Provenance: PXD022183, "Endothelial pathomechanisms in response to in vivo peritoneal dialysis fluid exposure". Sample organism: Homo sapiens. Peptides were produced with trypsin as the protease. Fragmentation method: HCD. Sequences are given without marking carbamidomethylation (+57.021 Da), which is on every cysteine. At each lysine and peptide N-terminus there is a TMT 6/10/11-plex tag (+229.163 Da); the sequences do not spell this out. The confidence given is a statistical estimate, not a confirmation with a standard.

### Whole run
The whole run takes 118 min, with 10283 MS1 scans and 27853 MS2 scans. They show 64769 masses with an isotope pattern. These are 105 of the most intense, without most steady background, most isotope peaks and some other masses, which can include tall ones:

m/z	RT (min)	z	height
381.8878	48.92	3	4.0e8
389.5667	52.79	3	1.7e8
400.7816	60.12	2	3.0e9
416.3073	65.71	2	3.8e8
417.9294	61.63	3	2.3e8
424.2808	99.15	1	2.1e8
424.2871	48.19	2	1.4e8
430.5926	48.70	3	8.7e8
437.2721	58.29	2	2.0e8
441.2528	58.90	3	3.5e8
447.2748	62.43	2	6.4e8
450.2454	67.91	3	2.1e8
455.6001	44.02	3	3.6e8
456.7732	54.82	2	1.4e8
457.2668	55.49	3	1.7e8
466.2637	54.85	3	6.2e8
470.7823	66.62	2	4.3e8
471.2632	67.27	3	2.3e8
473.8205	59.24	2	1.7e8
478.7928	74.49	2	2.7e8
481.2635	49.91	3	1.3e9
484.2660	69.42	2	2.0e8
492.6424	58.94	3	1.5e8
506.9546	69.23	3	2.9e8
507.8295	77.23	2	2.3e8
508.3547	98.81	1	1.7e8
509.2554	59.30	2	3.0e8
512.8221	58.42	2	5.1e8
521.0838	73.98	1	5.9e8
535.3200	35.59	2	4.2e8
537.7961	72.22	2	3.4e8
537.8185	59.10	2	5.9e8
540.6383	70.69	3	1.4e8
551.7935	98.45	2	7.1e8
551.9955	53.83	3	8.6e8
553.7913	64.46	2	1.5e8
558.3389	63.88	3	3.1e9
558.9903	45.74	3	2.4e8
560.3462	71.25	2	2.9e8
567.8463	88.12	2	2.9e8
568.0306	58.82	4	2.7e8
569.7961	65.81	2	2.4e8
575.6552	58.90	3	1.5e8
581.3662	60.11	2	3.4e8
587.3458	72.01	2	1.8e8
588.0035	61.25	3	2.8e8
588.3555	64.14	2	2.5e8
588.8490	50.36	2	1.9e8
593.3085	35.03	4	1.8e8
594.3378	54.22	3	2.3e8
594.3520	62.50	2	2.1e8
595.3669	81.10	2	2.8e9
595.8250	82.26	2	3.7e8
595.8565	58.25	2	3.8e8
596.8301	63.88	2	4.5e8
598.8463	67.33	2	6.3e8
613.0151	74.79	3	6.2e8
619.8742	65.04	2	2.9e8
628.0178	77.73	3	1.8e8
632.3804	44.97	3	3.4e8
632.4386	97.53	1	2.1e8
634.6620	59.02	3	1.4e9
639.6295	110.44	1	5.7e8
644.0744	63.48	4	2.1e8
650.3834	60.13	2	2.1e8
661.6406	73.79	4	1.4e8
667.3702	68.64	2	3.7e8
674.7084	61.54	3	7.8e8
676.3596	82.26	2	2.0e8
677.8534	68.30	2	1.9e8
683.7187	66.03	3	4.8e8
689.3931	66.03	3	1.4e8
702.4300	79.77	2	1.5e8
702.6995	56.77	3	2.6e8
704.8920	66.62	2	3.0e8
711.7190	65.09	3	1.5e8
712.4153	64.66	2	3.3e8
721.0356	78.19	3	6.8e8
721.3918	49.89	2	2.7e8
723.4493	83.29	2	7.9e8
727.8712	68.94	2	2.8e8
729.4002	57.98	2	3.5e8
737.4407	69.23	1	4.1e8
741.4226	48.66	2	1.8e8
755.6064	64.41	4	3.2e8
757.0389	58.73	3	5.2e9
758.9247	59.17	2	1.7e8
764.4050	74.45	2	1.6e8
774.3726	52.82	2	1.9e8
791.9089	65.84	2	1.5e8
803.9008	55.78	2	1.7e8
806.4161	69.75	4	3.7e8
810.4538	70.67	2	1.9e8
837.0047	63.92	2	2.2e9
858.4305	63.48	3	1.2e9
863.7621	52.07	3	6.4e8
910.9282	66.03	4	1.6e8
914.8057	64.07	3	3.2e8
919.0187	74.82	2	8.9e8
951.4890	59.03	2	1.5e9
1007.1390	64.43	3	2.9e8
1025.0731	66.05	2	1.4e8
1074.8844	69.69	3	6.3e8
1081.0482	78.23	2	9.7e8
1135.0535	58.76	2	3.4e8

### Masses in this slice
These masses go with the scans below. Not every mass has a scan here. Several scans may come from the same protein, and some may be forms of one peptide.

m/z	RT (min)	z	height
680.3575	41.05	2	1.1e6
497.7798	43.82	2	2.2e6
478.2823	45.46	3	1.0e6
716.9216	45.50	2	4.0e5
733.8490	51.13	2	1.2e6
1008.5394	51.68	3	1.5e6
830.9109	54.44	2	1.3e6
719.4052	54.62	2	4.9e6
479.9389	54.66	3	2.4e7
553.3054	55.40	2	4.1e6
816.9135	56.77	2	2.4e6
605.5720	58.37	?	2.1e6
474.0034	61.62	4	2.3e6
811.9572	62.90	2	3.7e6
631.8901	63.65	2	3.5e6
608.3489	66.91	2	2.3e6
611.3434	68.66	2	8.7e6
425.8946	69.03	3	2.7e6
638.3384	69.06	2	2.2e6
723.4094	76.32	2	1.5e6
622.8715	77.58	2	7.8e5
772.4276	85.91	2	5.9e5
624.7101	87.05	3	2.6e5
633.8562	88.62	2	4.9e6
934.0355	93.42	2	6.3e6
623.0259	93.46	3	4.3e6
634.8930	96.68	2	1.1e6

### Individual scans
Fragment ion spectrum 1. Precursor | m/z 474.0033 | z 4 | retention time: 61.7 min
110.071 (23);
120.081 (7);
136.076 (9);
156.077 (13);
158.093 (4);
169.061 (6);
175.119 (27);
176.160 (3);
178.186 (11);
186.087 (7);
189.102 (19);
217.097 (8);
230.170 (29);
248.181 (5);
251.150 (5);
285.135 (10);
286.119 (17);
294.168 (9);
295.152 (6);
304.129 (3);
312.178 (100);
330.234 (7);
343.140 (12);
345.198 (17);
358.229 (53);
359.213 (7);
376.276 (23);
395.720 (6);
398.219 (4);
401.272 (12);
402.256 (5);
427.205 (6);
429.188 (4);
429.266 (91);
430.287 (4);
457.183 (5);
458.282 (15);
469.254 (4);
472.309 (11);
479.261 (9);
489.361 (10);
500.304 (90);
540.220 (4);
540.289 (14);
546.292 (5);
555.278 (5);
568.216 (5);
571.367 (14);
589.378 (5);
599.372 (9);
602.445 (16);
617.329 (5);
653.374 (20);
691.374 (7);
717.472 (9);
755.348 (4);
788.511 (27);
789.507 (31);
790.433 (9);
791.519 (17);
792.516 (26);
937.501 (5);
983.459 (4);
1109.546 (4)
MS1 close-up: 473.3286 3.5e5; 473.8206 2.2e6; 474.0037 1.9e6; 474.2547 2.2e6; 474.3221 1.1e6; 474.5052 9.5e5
Interpreted peaks:
ion	m/z
y1 +R	175.12
y2 +H	312.18
y3 +D	427.21
y4 +L	540.29
y5 +L	653.37
y6 +H	790.43
y6^2	395.72
y7 +F	937.50
y7^2	469.25
y9 +GD	1109.55
y9^2	555.28
b1 +Q	358.23
b2 +A	429.27
b3 +A	500.30
b4 +V	599.37
y1-17	158.09
y2-18	294.17
y2-17	295.15
a1	330.23
a2	401.27
a3	472.31
internal GQ	186.09
internal HL	251.15
internal FH	285.14
internal FHL	398.22
internal GDFH	457.18
internal HLLD	479.26
immonium H	110.07
immonium F	120.08
cleaved tag	230.17
Putative peptide: QAAVGQGDFHLLDHR (confidence 0.99)
Source protein: Protein SCO2 homolog, mitochondrial (SCO2, O43819)

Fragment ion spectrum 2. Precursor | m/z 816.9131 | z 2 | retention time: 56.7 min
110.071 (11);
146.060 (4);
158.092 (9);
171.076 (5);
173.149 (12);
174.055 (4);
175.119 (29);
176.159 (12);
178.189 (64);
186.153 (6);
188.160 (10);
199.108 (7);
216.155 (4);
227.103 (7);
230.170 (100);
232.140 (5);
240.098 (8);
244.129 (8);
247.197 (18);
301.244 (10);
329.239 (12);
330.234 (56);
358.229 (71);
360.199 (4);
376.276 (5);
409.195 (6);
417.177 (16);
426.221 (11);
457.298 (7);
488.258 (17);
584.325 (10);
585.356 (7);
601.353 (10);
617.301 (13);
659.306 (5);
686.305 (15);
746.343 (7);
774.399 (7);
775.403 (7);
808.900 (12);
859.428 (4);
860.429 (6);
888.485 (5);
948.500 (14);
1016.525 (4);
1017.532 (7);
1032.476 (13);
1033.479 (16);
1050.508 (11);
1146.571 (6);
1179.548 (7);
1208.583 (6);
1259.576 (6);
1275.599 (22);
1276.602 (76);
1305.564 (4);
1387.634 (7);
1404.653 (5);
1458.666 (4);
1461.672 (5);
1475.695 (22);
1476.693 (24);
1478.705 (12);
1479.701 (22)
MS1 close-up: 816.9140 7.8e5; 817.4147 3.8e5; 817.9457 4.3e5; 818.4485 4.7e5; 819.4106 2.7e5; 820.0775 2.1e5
Interpreted peaks:
ion	m/z
y1 +R	175.12
y2 +G	232.14
y3 +Q	360.20
y4 +Q	488.26
y5 +E	617.30
y6 +E	746.34
y7 +L	859.43
y10 +PEW(kyn)	1275.60
b1 +Q	358.23
b3 +PE	584.33
b4 +W(kyn)	774.40
b6 +LE	1016.53
y1-17	158.09
y8-17	1032.48
a1	330.23
internal PEW(kyn)	417.18
internal PEW(kyn)LE	659.31
cleaved tag	230.17
y8-17 13C	1033.48
Putative peptide: QPEW(kyn)LEEQQGR (confidence 0.90)
Source protein: Nuclear mitotic apparatus protein 1 (NUMA1, Q14980)

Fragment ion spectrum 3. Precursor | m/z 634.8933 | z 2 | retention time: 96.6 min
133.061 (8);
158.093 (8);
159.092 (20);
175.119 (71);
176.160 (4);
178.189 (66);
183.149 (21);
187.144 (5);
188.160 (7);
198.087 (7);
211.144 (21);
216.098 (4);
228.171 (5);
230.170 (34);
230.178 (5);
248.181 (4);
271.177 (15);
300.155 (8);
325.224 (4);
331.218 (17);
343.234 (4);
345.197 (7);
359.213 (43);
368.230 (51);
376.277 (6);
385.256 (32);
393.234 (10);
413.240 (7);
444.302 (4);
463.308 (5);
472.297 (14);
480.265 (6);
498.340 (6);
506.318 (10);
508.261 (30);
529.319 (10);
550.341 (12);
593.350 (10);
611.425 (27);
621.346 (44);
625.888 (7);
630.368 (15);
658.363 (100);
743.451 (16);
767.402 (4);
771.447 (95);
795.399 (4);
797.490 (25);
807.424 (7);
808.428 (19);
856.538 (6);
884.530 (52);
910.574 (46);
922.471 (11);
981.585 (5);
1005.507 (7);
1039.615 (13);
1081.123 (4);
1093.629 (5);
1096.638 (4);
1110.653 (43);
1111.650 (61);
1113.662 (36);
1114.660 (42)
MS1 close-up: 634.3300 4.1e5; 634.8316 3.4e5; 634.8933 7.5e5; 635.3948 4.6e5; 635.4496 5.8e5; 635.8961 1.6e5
Interpreted peaks:
ion	m/z
y1 +R	175.12
y3 +PL	385.26
y4 +I	498.34
y5 +L	611.43
y7 +GE	797.49
y8 +L	910.57
b1 +E	359.21
b2 +L	472.30
b3 +G	529.32
b4 +E	658.36
b5 +L	771.45
b6 +I	884.53
b7 +P	981.59
y1-17	158.09
y2-17	271.18
y3-17	368.23
a1	331.22
a2	444.30
a4	630.37
a5	743.45
a6	856.54
precursor-18^2	625.89
internal IP-28	183.15
internal IP	211.14
internal LGE	300.16
internal LGEL	413.24
cleaved tag	230.17
Putative peptide: ELGELIPLR (confidence 0.99)
Source protein: Nuclear mitotic apparatus protein 1 (NUMA1, Q14980)

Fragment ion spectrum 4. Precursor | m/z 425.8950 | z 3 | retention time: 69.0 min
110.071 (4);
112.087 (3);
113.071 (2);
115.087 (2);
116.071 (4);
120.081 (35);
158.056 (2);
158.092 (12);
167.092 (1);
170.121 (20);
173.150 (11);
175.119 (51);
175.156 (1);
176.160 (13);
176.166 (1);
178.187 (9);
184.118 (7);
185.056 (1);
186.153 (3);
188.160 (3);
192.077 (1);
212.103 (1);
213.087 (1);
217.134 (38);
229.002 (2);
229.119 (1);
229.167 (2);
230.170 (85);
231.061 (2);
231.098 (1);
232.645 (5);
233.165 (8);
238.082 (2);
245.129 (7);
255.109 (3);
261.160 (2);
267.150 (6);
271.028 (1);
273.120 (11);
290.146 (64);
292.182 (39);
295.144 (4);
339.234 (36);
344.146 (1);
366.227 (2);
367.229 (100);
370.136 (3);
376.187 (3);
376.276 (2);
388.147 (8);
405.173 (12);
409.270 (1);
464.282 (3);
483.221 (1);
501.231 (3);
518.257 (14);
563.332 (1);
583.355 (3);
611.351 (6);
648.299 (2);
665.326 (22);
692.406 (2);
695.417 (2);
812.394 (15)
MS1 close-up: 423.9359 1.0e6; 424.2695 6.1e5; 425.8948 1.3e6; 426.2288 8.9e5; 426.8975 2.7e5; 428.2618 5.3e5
Interpreted peaks:
ion	m/z
y1 +R	175.12
y2 +D	290.15
y3 +D	405.17
y4 +L	518.26
y5 +F	665.33
y6 +F	812.39
b1 +H	367.23
b1^2	184.12
b2 +P	464.28
b2^2	232.65
b3 +F	611.35
y1-17	158.09
y2-17	273.12
y3-17	388.15
y4-17	501.23
y5-17	648.30
a1	339.23
a3	583.36
internal PF-28	217.13
internal LD	229.12
internal DD	231.06
internal FL-28	233.17
internal PF	245.13
internal FL	261.16
internal FF-28	267.15
internal FF	295.14
internal LDD	344.15
internal FLD	376.19
immonium H	110.07
immonium R-17	112.09
immonium F	120.08
cleaved tag	230.17
Putative peptide: HPFFLDDR (confidence 0.99)
Source protein: Acid ceramidase (ASAH1, Q13510)

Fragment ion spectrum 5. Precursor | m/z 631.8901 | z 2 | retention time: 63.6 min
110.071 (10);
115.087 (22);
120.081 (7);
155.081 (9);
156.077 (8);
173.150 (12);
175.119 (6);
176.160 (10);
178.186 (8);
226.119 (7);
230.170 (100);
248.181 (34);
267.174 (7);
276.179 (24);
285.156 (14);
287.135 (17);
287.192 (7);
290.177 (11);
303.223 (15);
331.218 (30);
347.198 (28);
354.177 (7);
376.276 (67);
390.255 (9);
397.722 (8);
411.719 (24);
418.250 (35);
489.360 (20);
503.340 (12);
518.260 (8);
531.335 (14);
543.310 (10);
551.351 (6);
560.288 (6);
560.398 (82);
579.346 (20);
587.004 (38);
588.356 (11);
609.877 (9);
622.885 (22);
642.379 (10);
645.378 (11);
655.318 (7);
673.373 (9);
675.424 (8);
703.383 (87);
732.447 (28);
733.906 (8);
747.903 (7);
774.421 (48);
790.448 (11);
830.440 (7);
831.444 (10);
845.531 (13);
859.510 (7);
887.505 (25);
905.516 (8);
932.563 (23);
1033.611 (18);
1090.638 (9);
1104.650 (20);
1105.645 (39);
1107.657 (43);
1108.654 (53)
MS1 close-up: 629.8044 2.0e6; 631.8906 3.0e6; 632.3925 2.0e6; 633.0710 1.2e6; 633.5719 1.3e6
Interpreted peaks:
ion	m/z
y1 +K	376.28
y2 +I	489.36
y3 +A	560.40
y4 +D	675.42
y5 +G	732.45
y6 +L	845.53
y7 +S	932.56
b1 +T	331.22
b2 +S	418.25
b3 +L	531.34
b4 +G	588.36
b5 +D	703.38
b6 +A	774.42
b7 +I	887.51
a1	303.22
a2	390.26
a3	503.34
a7	859.51
precursor-18^2	622.89
cleaved tag	230.17
Putative peptide: TSLGDAIK (confidence 0.99)
Source protein: Hemoglobin subunit gamma-2 (HBG2, P69892) (or a close relative)

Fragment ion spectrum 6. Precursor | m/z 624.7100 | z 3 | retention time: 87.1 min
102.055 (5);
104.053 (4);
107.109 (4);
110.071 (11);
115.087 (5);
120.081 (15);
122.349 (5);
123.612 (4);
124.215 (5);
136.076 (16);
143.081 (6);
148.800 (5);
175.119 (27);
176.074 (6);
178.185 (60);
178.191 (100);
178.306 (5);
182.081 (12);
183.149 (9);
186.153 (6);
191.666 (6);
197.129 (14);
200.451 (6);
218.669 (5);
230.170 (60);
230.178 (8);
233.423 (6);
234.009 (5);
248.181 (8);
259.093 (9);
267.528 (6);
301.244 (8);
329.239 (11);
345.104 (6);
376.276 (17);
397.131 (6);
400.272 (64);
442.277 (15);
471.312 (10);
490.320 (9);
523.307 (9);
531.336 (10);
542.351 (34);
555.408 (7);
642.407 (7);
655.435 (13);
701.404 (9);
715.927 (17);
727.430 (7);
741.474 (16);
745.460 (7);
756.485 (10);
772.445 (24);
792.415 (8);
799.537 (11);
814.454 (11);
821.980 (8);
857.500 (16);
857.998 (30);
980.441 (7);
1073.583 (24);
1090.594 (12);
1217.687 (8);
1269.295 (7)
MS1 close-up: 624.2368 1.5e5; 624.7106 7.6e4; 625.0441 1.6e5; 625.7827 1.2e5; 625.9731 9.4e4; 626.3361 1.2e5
Interpreted peaks:
ion	m/z
y1 +R	175.12
y4 +PLG	442.28
y5 +K	799.54
y7^2 +MD	523.31
y9 +TA	1217.69
y11^2 +AL	701.40
y13^2 +AA	772.45
b1 +V	329.24
b2 +A	400.27
b3 +A	471.31
b4 +A	542.35
b5 +L	655.44
b6 +T	756.49
b9 +AMD	1073.58
b10^2 +K	715.93
a1	301.24
immonium M	104.05
cleaved tag	230.17
Putative peptide: VAAALTAMDKPLGR (confidence 0.99)
Source protein: Thymidine phosphorylase (TYMP, P19971)

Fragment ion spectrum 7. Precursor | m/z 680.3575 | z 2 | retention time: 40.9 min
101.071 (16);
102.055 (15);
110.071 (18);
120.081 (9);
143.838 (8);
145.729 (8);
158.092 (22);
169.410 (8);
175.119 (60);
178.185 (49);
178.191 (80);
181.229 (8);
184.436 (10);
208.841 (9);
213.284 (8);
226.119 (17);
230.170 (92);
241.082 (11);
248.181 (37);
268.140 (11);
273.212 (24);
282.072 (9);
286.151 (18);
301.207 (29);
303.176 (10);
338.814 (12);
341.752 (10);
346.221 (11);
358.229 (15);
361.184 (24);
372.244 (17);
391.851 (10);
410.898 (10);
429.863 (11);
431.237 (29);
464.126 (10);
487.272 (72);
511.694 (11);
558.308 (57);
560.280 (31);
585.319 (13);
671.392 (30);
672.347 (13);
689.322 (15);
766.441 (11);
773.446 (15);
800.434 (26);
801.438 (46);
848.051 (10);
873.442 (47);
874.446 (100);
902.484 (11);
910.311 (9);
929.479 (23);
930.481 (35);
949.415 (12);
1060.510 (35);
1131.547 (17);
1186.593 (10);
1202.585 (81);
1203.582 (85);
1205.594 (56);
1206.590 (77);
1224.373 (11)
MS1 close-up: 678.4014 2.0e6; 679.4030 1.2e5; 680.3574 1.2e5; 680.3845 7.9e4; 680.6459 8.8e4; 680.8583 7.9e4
Interpreted peaks:
ion	m/z
y1 +R	175.12
y2 +Q	303.18
y3 +Q	431.24
y4 +E	560.28
y5 +E	689.32
y7 +AL	873.44
b1 +A	301.21
b2 +A	372.24
b3 +D	487.27
b4 +A	558.31
b5 +L	671.39
b6 +E	800.43
b7 +E	929.48
y1-17	158.09
y2-17	286.15
a1	273.21
immonium Q	101.07
immonium E	102.06
cleaved tag	230.17
Putative peptide: AADALEEQQR (confidence 0.99)
Source protein: Nuclear mitotic apparatus protein 1 (NUMA1, Q14980)

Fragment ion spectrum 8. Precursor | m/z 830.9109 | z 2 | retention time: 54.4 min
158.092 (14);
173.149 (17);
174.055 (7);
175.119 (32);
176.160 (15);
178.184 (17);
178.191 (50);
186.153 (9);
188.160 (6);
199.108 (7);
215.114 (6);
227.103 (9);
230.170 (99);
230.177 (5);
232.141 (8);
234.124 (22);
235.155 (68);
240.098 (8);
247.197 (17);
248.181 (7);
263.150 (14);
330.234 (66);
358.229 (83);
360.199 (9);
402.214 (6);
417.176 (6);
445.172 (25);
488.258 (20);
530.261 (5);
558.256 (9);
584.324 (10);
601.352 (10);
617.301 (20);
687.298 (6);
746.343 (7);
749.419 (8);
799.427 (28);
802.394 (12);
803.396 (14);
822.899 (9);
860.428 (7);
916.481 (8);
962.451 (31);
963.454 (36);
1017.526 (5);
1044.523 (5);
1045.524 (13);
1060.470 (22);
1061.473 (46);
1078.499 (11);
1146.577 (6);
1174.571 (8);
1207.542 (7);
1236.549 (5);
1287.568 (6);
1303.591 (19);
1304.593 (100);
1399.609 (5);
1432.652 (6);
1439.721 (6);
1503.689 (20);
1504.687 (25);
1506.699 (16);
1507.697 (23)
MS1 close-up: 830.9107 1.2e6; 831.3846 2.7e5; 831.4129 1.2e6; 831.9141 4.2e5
Relative to scan 2, this peptide measures about 28.00 Da heavier. The peaks in common include scan 2's b1, b3, y1, y2, y3, y4, y5 and y6. Shifted by that mass: that scan's b4 to 802.39, b6 to 1044.52, y10 to 1303.59.
Interpreted peaks:
ion	m/z
y1 +R	175.12
y2 +G	232.14
y3 +Q	360.20
y4 +Q	488.26
y5 +E	617.30
y6 +E	746.34
y10	1303.59
b1 +Q	358.23
b3 +PE	584.32
b4 +W(diox)	802.39
b6 +LE	1044.52
y1-17	158.09
y2-17	215.11
y8-17	1060.47
a1	330.23
internal PEW(diox)	445.17
internal PEW(diox)L	558.26
internal PEW(diox)LE	687.30
cleaved tag	230.17
Putative peptide: QPEW(diox)LEEQQGR (confidence 0.90)
Source protein: Nuclear mitotic apparatus protein 1 (NUMA1, Q14980)

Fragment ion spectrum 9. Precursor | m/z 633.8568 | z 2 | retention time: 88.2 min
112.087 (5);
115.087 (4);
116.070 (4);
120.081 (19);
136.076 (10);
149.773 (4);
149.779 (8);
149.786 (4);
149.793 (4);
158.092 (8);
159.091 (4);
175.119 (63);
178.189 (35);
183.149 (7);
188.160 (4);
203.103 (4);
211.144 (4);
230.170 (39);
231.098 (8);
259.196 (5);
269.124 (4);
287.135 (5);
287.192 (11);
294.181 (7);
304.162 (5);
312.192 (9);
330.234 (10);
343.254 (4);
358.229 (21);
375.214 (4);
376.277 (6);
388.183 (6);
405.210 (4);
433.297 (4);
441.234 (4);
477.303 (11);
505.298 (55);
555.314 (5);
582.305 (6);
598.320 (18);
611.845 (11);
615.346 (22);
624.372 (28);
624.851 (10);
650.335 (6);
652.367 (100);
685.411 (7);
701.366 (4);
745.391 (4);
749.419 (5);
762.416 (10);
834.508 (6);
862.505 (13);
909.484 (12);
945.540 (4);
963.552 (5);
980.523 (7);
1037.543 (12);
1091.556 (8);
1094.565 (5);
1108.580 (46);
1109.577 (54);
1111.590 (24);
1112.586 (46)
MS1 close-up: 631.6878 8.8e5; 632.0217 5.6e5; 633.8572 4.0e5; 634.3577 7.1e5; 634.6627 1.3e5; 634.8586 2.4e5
Interpreted peaks:
ion	m/z
y1 +R	175.12
y2 +E	304.16
y3 +T	405.21
y5 +PL	615.35
y6 +F	762.42
y7 +F	909.48
y8 +A	980.52
b1 +G	287.19
b2 +A	358.23
b3 +F	505.30
b4 +F	652.37
b5 +P	749.42
b6 +L	862.51
b7 +T	963.55
y1-17	158.09
y2-17	287.14
y3-17	388.18
y5-17	598.32
y6-17	745.39
b7-18	945.54
a1	259.20
a2	330.23
a3	477.30
a4	624.37
a6	834.51
precursor-18^2	624.85
internal PL-28	183.15
internal TE-28	203.10
internal PL	211.14
internal TE	231.10
internal PLT-18	294.18
internal PLT	312.19
internal PLTE	441.23
immonium R-17	112.09
immonium F	120.08
cleaved tag	230.17
Putative peptide: GAFFPLTER (confidence 0.99)
Source protein: Phospholipid transfer protein (PLTP, P55058)

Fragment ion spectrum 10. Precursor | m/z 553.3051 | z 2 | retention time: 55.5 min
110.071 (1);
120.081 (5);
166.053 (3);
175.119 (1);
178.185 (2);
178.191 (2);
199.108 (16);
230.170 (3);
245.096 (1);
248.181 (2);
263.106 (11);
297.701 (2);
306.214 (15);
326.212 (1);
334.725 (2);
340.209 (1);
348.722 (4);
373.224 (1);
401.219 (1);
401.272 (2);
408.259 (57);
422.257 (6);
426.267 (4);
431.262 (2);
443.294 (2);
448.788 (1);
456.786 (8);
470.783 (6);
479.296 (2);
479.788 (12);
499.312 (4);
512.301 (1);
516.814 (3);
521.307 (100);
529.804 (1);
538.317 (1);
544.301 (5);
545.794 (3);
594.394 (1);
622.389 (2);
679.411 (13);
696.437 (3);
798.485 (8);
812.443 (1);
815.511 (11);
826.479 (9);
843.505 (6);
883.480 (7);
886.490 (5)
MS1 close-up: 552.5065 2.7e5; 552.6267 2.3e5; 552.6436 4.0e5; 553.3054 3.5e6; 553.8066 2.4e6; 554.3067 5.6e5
Interpreted peaks:
ion	m/z
y1 +M(ox)	166.05
y2 +P	263.11
b2 +GR	443.29
b5 +PVG	696.44
b5^2	348.72
b6 +F	843.51
b6^2	422.26
b7^2 +P	470.78
y2-64	199.11
y2-18	245.10
b2-17	426.27
b4-17	622.39
b5-17	679.41
b5-17^2	340.21
b6-17	826.48
a6	815.51
precursor-64^2	521.31
precursor-18^2	544.30
internal PVGF	401.22
immonium F	120.08
cleaved tag	230.17
Putative peptide: GRPVGFPM(ox) (confidence 0.98)
Source protein: Heterogeneous nuclear ribonucleoprotein K (HNRNPK, P61978)

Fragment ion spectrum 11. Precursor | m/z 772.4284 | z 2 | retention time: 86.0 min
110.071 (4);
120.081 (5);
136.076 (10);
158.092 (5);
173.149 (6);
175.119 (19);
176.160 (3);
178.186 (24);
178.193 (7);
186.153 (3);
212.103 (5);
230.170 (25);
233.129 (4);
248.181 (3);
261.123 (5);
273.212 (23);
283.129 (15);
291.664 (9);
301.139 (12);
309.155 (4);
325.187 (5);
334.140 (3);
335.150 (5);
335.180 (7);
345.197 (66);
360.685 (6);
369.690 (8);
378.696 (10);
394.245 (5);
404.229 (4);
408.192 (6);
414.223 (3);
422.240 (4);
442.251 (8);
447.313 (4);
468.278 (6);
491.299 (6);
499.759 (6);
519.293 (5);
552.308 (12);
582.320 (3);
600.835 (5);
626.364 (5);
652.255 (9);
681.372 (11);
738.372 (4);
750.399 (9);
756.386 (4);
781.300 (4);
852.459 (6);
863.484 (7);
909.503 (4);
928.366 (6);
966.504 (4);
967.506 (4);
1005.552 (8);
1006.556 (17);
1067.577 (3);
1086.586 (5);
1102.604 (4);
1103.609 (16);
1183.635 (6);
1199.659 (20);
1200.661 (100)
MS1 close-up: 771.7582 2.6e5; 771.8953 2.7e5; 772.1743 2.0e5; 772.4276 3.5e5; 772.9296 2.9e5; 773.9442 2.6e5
Interpreted peaks:
ion	m/z
y1 +R	175.12
y5	681.37
y8 +PNL	1005.55
y9 +P	1102.60
y10 +P	1199.66
b1 +D	345.20
b2 +P	442.25
b5 +PPN	750.40
b6 +L	863.48
y1-17	158.09
y3-17	404.23
internal PPN	309.16
internal PNL	325.19
internal PYF	408.19
internal PPNL	422.24
internal PPPNL	519.29
immonium F	120.08
immonium Y	136.08
cleaved tag	230.17
Putative peptide: DPPPNLPYFVR (confidence 0.99)
Source protein: Large ribosomal subunit protein mL49 (MRPL49, Q13405)

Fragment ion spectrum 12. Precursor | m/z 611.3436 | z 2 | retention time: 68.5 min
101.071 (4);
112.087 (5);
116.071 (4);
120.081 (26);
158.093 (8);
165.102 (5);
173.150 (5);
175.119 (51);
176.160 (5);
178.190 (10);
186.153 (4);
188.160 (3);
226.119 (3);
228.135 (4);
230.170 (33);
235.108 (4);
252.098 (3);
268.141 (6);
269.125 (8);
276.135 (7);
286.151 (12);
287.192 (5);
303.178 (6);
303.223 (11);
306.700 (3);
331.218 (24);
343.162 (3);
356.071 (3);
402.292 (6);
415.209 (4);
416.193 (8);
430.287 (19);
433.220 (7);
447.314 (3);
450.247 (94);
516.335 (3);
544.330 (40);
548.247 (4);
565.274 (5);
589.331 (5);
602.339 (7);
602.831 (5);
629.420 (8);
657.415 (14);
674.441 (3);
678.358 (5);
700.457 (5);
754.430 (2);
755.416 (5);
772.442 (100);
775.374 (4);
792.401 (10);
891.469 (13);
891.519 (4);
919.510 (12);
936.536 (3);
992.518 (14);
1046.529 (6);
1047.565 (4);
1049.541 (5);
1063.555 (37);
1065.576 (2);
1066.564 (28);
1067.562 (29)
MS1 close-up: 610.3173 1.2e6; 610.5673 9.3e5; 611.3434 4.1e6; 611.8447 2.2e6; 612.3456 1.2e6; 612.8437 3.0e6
Interpreted peaks:
ion	m/z
y1 +R	175.12
y2 +Q	303.18
y3 +F	450.25
y4 +D	565.27
y5 +L	678.36
y6 +N	792.40
y7 +V	891.47
b1 +T	331.22
b2 +V	430.29
b3 +N	544.33
b4 +L	657.42
b5 +D	772.44
b6 +F	919.51
b7 +Q	1047.57
y1-17	158.09
y2-17	286.15
y3-17	433.22
y4-17	548.25
y6-17	775.37
b5-18	754.43
b5-17	755.42
a1	303.22
a2	402.29
a3	516.34
a4	629.42
a6	891.52
precursor-18^2	602.34
precursor-17^2	602.83
internal NL	228.14
internal FQ	276.14
internal NLD	343.16
immonium Q	101.07
immonium R-17	112.09
immonium F	120.08
cleaved tag	230.17
Putative peptide: TVNLDFQR (confidence 0.99)
Source protein: Acid ceramidase (ASAH1, Q13510)

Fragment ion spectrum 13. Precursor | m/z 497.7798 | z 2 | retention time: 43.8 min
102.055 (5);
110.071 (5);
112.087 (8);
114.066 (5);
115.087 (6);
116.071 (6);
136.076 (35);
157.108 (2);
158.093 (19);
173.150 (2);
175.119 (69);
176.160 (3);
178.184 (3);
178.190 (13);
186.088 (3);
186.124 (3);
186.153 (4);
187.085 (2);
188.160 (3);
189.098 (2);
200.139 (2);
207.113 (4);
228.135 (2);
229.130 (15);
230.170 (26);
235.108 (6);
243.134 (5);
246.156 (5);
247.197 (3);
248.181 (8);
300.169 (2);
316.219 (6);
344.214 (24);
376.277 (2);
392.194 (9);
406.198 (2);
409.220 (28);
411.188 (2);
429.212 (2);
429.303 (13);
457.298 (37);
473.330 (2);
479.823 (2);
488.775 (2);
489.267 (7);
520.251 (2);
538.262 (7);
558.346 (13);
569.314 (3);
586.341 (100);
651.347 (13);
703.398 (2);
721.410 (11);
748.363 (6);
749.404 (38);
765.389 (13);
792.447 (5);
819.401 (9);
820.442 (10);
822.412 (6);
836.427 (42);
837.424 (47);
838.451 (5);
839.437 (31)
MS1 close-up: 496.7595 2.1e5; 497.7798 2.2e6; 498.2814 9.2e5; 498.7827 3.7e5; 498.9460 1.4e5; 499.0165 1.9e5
Interpreted peaks: nothing assigned
Putative peptide: none found

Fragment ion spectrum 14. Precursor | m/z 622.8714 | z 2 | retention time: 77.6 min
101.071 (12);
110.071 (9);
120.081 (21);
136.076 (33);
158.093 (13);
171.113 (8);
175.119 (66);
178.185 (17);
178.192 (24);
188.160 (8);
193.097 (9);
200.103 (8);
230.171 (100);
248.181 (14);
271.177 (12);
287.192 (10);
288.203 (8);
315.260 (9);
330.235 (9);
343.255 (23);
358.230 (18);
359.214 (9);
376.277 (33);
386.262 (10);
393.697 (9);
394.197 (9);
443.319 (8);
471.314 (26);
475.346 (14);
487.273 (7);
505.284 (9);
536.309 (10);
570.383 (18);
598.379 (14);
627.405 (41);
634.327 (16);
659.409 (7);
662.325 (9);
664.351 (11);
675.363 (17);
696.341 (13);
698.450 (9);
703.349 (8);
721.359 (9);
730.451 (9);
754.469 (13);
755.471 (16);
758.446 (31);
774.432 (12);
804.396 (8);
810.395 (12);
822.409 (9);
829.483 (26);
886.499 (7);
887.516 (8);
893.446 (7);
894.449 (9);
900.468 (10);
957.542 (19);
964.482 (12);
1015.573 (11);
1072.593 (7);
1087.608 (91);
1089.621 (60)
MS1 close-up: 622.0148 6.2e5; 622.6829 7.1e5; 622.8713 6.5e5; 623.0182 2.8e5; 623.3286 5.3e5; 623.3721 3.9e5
Interpreted peaks:
ion	m/z
y1 +R	175.12
y2 +L	288.20
y6	675.36
y7 +V	774.43
y8 +L	887.52
b1 +G	287.19
b2 +A	358.23
b3 +L	471.31
b4 +V	570.38
b5 +G	627.41
b6 +M	758.45
b7 +A	829.48
b8 +Q	957.54
y1-17	158.09
y2-17	271.18
a2	330.24
a3	443.32
a6	730.45
immonium Q	101.07
cleaved tag	230.17
Putative peptide: GALVGMAQLR (confidence 0.99)
Source protein: Podocan (PODN, Q7Z5L7)

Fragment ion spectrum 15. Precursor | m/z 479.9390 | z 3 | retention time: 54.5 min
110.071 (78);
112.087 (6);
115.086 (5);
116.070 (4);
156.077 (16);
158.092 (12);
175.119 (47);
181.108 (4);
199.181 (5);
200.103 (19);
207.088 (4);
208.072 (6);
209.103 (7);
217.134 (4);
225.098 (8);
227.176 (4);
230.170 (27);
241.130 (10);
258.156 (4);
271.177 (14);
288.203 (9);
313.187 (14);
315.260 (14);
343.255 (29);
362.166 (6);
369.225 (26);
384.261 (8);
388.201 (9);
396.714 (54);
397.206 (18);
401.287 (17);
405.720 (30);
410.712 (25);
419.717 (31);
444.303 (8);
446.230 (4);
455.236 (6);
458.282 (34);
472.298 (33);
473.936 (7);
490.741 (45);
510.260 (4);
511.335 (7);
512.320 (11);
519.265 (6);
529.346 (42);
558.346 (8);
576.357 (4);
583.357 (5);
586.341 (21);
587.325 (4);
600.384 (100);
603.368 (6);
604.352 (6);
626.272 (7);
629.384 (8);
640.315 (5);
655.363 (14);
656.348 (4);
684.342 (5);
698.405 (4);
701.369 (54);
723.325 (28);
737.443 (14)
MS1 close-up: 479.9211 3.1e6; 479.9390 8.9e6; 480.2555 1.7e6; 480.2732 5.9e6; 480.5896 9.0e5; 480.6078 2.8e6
Interpreted peaks:
ion	m/z
y1 +R	175.12
y2 +L	288.20
y3 +L	401.29
y4 +Q	529.35
y5 +A	600.38
y6 +H	737.44
y6^2	369.23
b1 +L	343.26
b2 +E	472.30
b3 +N	586.34
b4 +N(deam)	701.37
b5^2 +H	419.72
b6^2 +A	455.24
b7^2 +Q	519.27
y1-17	158.09
y2-17	271.18
y3-17	384.26
y4-18	511.34
y4-17	512.32
y5-17	583.36
b4-17	684.34
b5-18^2	410.71
b6-18^2	446.23
b7-18^2	510.26
a1	315.26
a2	444.30
a3	558.35
precursor-18^3	473.94
internal HA-28	181.11
internal LL-28	199.18
internal AQ	200.10
internal HA	209.10
internal LL	227.18
internal AQL	313.19
immonium H	110.07
immonium R-17	112.09
cleaved tag	230.17
Putative peptide: LENN(deam)HAQLLR (confidence 0.75); alternatively LEN(deam)NHAQLLR (confidence 0.20)
The peaks do not settle the modification site.
Source protein: Caveolae-associated protein 2 (CAVIN2, O95810)

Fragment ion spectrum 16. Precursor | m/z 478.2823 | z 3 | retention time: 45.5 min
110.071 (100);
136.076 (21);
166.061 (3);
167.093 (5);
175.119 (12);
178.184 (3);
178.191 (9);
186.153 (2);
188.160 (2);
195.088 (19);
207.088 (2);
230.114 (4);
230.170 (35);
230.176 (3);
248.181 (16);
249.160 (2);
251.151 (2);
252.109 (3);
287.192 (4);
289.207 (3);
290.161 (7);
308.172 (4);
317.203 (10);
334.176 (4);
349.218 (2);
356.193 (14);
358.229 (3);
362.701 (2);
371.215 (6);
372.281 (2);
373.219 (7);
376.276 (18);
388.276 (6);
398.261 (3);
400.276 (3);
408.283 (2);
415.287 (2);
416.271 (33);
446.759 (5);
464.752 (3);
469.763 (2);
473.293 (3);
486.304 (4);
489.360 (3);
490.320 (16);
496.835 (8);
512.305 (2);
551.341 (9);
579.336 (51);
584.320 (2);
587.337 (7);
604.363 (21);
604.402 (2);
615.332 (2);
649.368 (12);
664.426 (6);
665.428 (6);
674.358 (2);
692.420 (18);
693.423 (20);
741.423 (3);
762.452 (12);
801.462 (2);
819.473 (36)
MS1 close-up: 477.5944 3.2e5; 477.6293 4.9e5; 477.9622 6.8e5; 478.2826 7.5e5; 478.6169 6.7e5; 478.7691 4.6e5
Interpreted peaks:
ion	m/z
y1 +K	376.28
y2 +N	490.32
y3 +N	604.36
y4 +H	741.42
y4^2	371.22
b1 +S	317.20
b2 +V	416.27
b3 +Y	579.34
b4 +L	692.42
y2-17	473.29
y3-17	587.34
y4-17^2	362.70
b2-18	398.26
a1	289.21
a2	388.28
a3	551.34
a4	664.43
internal LH	251.15
internal HN	252.11
immonium H	110.07
immonium Y	136.08
cleaved tag	230.17
Putative peptide: SVYLHNNK (confidence 0.99)
Source protein: Podocan (PODN, Q7Z5L7)

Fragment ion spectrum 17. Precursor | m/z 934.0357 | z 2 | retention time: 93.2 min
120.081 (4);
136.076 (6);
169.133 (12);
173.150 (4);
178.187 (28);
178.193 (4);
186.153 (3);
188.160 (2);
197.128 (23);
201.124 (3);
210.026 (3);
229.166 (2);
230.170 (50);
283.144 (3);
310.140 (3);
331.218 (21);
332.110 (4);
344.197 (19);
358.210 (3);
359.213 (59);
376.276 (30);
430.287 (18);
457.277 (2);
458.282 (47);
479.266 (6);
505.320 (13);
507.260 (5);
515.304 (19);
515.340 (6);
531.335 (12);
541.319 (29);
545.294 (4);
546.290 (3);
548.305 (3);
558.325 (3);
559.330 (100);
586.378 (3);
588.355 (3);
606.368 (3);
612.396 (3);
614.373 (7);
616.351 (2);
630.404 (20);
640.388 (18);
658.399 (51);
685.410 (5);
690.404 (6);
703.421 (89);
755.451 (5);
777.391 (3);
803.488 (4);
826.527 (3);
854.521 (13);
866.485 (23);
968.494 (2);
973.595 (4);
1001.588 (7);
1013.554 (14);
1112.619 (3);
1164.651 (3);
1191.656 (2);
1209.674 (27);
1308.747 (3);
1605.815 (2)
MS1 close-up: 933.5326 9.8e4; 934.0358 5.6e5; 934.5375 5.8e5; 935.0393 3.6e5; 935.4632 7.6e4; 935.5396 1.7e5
Interpreted peaks:
ion	m/z
y1 +K	376.28
y2 +E	505.32
y3 +T	606.37
y4 +P	703.42
y5 +Y	866.49
y6 +F	1013.55
y7 +V	1112.62
y8 +P	1209.67
y9 +V	1308.75
b1 +E	359.21
b2 +V	458.28
b3 +T	559.33
b4 +V	658.40
b5 +P	755.45
b6 +V	854.52
b7 +F	1001.59
b8 +Y	1164.65
y3-18	588.36
y4-18	685.41
y7-17^2	548.31
y8-18	1191.66
b3-18	541.32
b4-18	640.39
a1	331.22
a2	430.29
a3	531.34
a4	630.40
a6	826.53
a7	973.60
internal VP-28	169.13
internal VP	197.13
internal VT	201.12
internal PVF	344.20
internal PVFY	507.26
immonium F	120.08
immonium Y	136.08
cleaved tag	230.17
Putative peptide: EVTVPVFYPTEK (confidence 0.99)
Source protein: Cell surface glycoprotein MUC18 (MCAM, P43121)

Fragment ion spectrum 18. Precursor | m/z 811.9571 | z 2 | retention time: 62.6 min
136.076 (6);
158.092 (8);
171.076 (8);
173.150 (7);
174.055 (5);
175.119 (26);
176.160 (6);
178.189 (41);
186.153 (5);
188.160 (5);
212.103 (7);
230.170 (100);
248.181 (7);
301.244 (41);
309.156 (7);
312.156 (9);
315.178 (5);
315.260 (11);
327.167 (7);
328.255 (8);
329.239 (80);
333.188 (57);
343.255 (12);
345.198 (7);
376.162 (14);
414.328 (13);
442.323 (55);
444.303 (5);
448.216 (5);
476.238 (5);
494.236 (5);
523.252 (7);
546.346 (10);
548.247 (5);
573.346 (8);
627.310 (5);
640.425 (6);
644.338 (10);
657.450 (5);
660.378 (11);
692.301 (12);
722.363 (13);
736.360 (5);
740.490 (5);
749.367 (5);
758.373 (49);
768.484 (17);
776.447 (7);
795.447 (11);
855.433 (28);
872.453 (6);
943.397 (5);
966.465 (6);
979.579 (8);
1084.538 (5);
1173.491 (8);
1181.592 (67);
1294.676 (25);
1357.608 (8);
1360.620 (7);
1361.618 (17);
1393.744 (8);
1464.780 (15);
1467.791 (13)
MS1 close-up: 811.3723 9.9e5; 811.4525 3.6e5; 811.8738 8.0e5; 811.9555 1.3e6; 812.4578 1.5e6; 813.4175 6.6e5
Interpreted peaks:
ion	m/z
y1 +R	175.12
y3 +AS	333.19
y4 +D	448.22
y6 +PV	644.34
y7 +N	758.37
y8 +P	855.43
y10 +TQ	1084.54
y11 +P	1181.59
y12 +L	1294.68
b1 +V	329.24
b2 +L	442.32
b4 +PT	640.43
b5 +Q	768.48
b7 +PN	979.58
y1-17	158.09
y3-18	315.18
y6-17	627.31
y9-17	966.47
a1	301.24
a2	414.33
a5	740.49
internal PN	212.10
internal PNP	309.16
internal PVD	312.16
internal PTQ	327.17
internal PNPVD	523.25
cleaved tag	230.17
Putative peptide: VLPTQPNPVDASR (confidence 0.99)
Source protein: ER membrane protein complex subunit 1 (EMC1, Q8N766)

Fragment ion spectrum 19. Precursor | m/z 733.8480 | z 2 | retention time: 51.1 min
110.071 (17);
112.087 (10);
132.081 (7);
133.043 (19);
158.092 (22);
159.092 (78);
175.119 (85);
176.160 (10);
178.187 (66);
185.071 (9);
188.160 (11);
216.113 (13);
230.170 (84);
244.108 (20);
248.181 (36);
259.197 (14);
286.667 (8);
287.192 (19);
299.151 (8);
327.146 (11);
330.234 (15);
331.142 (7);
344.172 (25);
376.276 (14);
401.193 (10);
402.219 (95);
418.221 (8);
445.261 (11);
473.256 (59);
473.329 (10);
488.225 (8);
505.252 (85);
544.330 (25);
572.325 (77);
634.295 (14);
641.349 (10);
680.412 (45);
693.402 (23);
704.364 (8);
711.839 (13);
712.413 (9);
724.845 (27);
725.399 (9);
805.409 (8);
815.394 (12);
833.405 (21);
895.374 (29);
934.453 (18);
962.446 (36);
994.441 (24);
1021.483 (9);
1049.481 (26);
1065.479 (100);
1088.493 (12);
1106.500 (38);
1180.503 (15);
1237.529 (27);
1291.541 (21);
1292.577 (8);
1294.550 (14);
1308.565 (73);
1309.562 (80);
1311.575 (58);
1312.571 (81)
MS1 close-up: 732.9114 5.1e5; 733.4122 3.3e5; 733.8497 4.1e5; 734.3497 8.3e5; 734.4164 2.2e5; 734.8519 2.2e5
Interpreted peaks:
ion	m/z
y1 +R	175.12
y3 +GW	418.22
y4 +S	505.25
y5 +E	634.30
y7 +CT	895.37
y8 +V	994.44
y9 +A	1065.48
y10 +D	1180.50
b1 +G	287.19
b2 +D	402.22
b3 +A	473.26
b4 +V	572.33
b6 +CT	833.41
b7 +E	962.45
b8 +S	1049.48
b9 +G	1106.50
b10 +W	1292.58
y1-17	158.09
y2-17	344.17
y3-17	401.19
y4-17	488.23
b6-18	815.39
b9-18	1088.49
a1	259.20
a3	445.26
a4	544.33
a6	805.41
a7	934.45
a8	1021.48
precursor-18^2	724.85
internal GW-28	216.11
internal GW	244.11
internal AVC	331.14
immonium R-17	112.09
immonium C(cam)	133.04
immonium W	159.09
cleaved tag	230.17
Putative peptide: GDAVCTESGWR (confidence 0.99)
Source protein: Complement factor H (CFH, P08603)

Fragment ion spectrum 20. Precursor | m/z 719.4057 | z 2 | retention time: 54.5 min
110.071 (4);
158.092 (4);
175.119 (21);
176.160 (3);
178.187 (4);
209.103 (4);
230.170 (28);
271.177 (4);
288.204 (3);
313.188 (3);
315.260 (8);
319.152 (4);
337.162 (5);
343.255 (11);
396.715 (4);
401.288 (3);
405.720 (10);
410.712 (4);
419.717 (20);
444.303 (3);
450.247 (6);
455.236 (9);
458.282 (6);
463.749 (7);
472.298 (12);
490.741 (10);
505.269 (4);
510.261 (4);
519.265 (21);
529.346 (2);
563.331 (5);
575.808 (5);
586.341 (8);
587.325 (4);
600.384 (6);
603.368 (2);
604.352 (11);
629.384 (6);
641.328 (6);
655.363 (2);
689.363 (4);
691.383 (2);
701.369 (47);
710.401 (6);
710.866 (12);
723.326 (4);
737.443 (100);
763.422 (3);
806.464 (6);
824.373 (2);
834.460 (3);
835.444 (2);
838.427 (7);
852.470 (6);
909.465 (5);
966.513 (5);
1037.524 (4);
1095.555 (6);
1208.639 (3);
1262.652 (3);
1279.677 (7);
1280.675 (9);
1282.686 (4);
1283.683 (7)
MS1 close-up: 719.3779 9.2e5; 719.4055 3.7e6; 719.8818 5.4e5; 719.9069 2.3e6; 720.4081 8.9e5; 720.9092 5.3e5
Interpreted peaks:
ion	m/z
y1 +R	175.12
y2 +L	288.20
y3 +L	401.29
y4 +Q	529.35
y5 +A	600.38
y6 +H	737.44
y7 +N(deam)	852.47
y8 +N	966.51
y9 +E	1095.56
b1 +L	343.26
b2 +E	472.30
b3 +N	586.34
b4 +N(deam)	701.37
b5 +H	838.43
b5^2	419.72
b6 +A	909.47
b6^2	455.24
b7 +Q	1037.52
b7^2	519.27
b8^2 +L	575.81
y1-17	158.09
y2-17	271.18
y7-17	835.44
b5-18^2	410.71
b7-18^2	510.26
a1	315.26
a2	444.30
precursor-18^2	710.40
internal HA	209.10
internal AQL	313.19
internal HAQ	337.16
internal HAQL	450.25
immonium H	110.07
cleaved tag	230.17
Putative peptide: LENN(deam)HAQLLR (confidence 0.99)
Source protein: Caveolae-associated protein 2 (CAVIN2, O95810)

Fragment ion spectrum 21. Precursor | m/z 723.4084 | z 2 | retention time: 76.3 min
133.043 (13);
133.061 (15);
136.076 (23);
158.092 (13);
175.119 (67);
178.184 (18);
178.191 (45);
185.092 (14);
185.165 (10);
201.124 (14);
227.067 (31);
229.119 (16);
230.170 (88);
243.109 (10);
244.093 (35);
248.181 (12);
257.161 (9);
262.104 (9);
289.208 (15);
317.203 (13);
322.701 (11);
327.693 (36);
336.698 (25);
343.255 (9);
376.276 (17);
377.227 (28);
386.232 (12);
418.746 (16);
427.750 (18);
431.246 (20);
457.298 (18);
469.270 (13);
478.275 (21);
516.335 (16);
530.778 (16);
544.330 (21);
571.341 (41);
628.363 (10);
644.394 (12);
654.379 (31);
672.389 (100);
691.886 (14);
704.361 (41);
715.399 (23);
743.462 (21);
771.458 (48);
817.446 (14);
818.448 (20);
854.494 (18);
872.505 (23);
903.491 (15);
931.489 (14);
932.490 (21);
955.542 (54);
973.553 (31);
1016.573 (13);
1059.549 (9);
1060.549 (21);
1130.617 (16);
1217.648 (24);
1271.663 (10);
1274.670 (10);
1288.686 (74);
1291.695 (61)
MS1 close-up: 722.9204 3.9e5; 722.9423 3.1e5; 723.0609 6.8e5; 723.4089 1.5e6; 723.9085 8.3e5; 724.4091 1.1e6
Interpreted peaks:
ion	m/z
y1 +R	175.12
b1 +S	317.20
b2 +N	431.25
b3 +L	544.33
b4 +C	704.36
b5 +I	817.45
b6 +N	931.49
b7 +Q	1059.55
y1-17	158.09
y2-17	257.16
a1	289.21
a3	516.34
a6	903.49
immonium C(cam)	133.04
cleaved tag	230.17
Putative peptide: SNLCINQLVR (confidence 0.99)
Source protein: Isovaleryl-CoA dehydrogenase, mitochondrial (IVD, P26440)

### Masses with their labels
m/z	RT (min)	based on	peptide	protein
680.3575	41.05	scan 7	AADALEEQQR	NUMA1
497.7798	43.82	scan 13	unknown	-
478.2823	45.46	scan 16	SVYLHNNK	PODN
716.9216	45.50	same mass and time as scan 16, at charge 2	SVYLHNNK	PODN
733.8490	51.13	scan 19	GDAVCTESGWR	CFH
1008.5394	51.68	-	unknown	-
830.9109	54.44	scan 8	QPEW(diox)LEEQQGR	NUMA1
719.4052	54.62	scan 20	LENN(deam)HAQLLR	CAVIN2
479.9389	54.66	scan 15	LENN(deam)HAQLLR (site uncertain)	CAVIN2
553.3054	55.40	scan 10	GRPVGFPM(ox)	HNRNPK
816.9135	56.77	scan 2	QPEW(kyn)LEEQQGR	NUMA1
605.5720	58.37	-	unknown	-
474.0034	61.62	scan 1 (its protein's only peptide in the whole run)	QAAVGQGDFHLLDHR	SCO2 (rests on one peptide)
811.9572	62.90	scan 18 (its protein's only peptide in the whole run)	VLPTQPNPVDASR	EMC1 (rests on one peptide)
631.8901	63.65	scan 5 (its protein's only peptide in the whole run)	TSLGDAIK	HBG2 (or a close relative) (rests on one peptide)
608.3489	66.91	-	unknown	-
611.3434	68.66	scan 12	TVNLDFQR	ASAH1
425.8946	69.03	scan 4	HPFFLDDR	ASAH1
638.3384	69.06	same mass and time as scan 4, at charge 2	HPFFLDDR	ASAH1
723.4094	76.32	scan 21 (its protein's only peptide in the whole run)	SNLCINQLVR	IVD (rests on one peptide)
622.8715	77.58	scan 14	GALVGMAQLR	PODN
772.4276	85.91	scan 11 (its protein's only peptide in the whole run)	DPPPNLPYFVR	MRPL49 (rests on one peptide)
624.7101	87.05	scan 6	VAAALTAMDKPLGR	TYMP
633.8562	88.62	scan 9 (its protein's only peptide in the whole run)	GAFFPLTER	PLTP (rests on one peptide)
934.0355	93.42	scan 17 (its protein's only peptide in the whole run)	EVTVPVFYPTEK	MCAM (rests on one peptide)
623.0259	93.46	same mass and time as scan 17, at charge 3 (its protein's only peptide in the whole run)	EVTVPVFYPTEK	MCAM (rests on one peptide)
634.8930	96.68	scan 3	ELGELIPLR	NUMA1

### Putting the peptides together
- Scans 2, 3, 7 and 8: 3 peptides of Nuclear mitotic apparatus protein 1 (NUMA1, Q14980). These scans cover residues 725-734, 948-958 and 1405-1413 of its 2115 residues.
- Scans 4 and 12: 2 peptides of Acid ceramidase (ASAH1, Q13510). These scans cover residues 186-193 and 326-333 of its 395 residues.
- Scans 14 and 16: 2 peptides of Podocan (PODN, Q7Z5L7). These scans cover residues 195-202 and 469-478 of its 613 residues.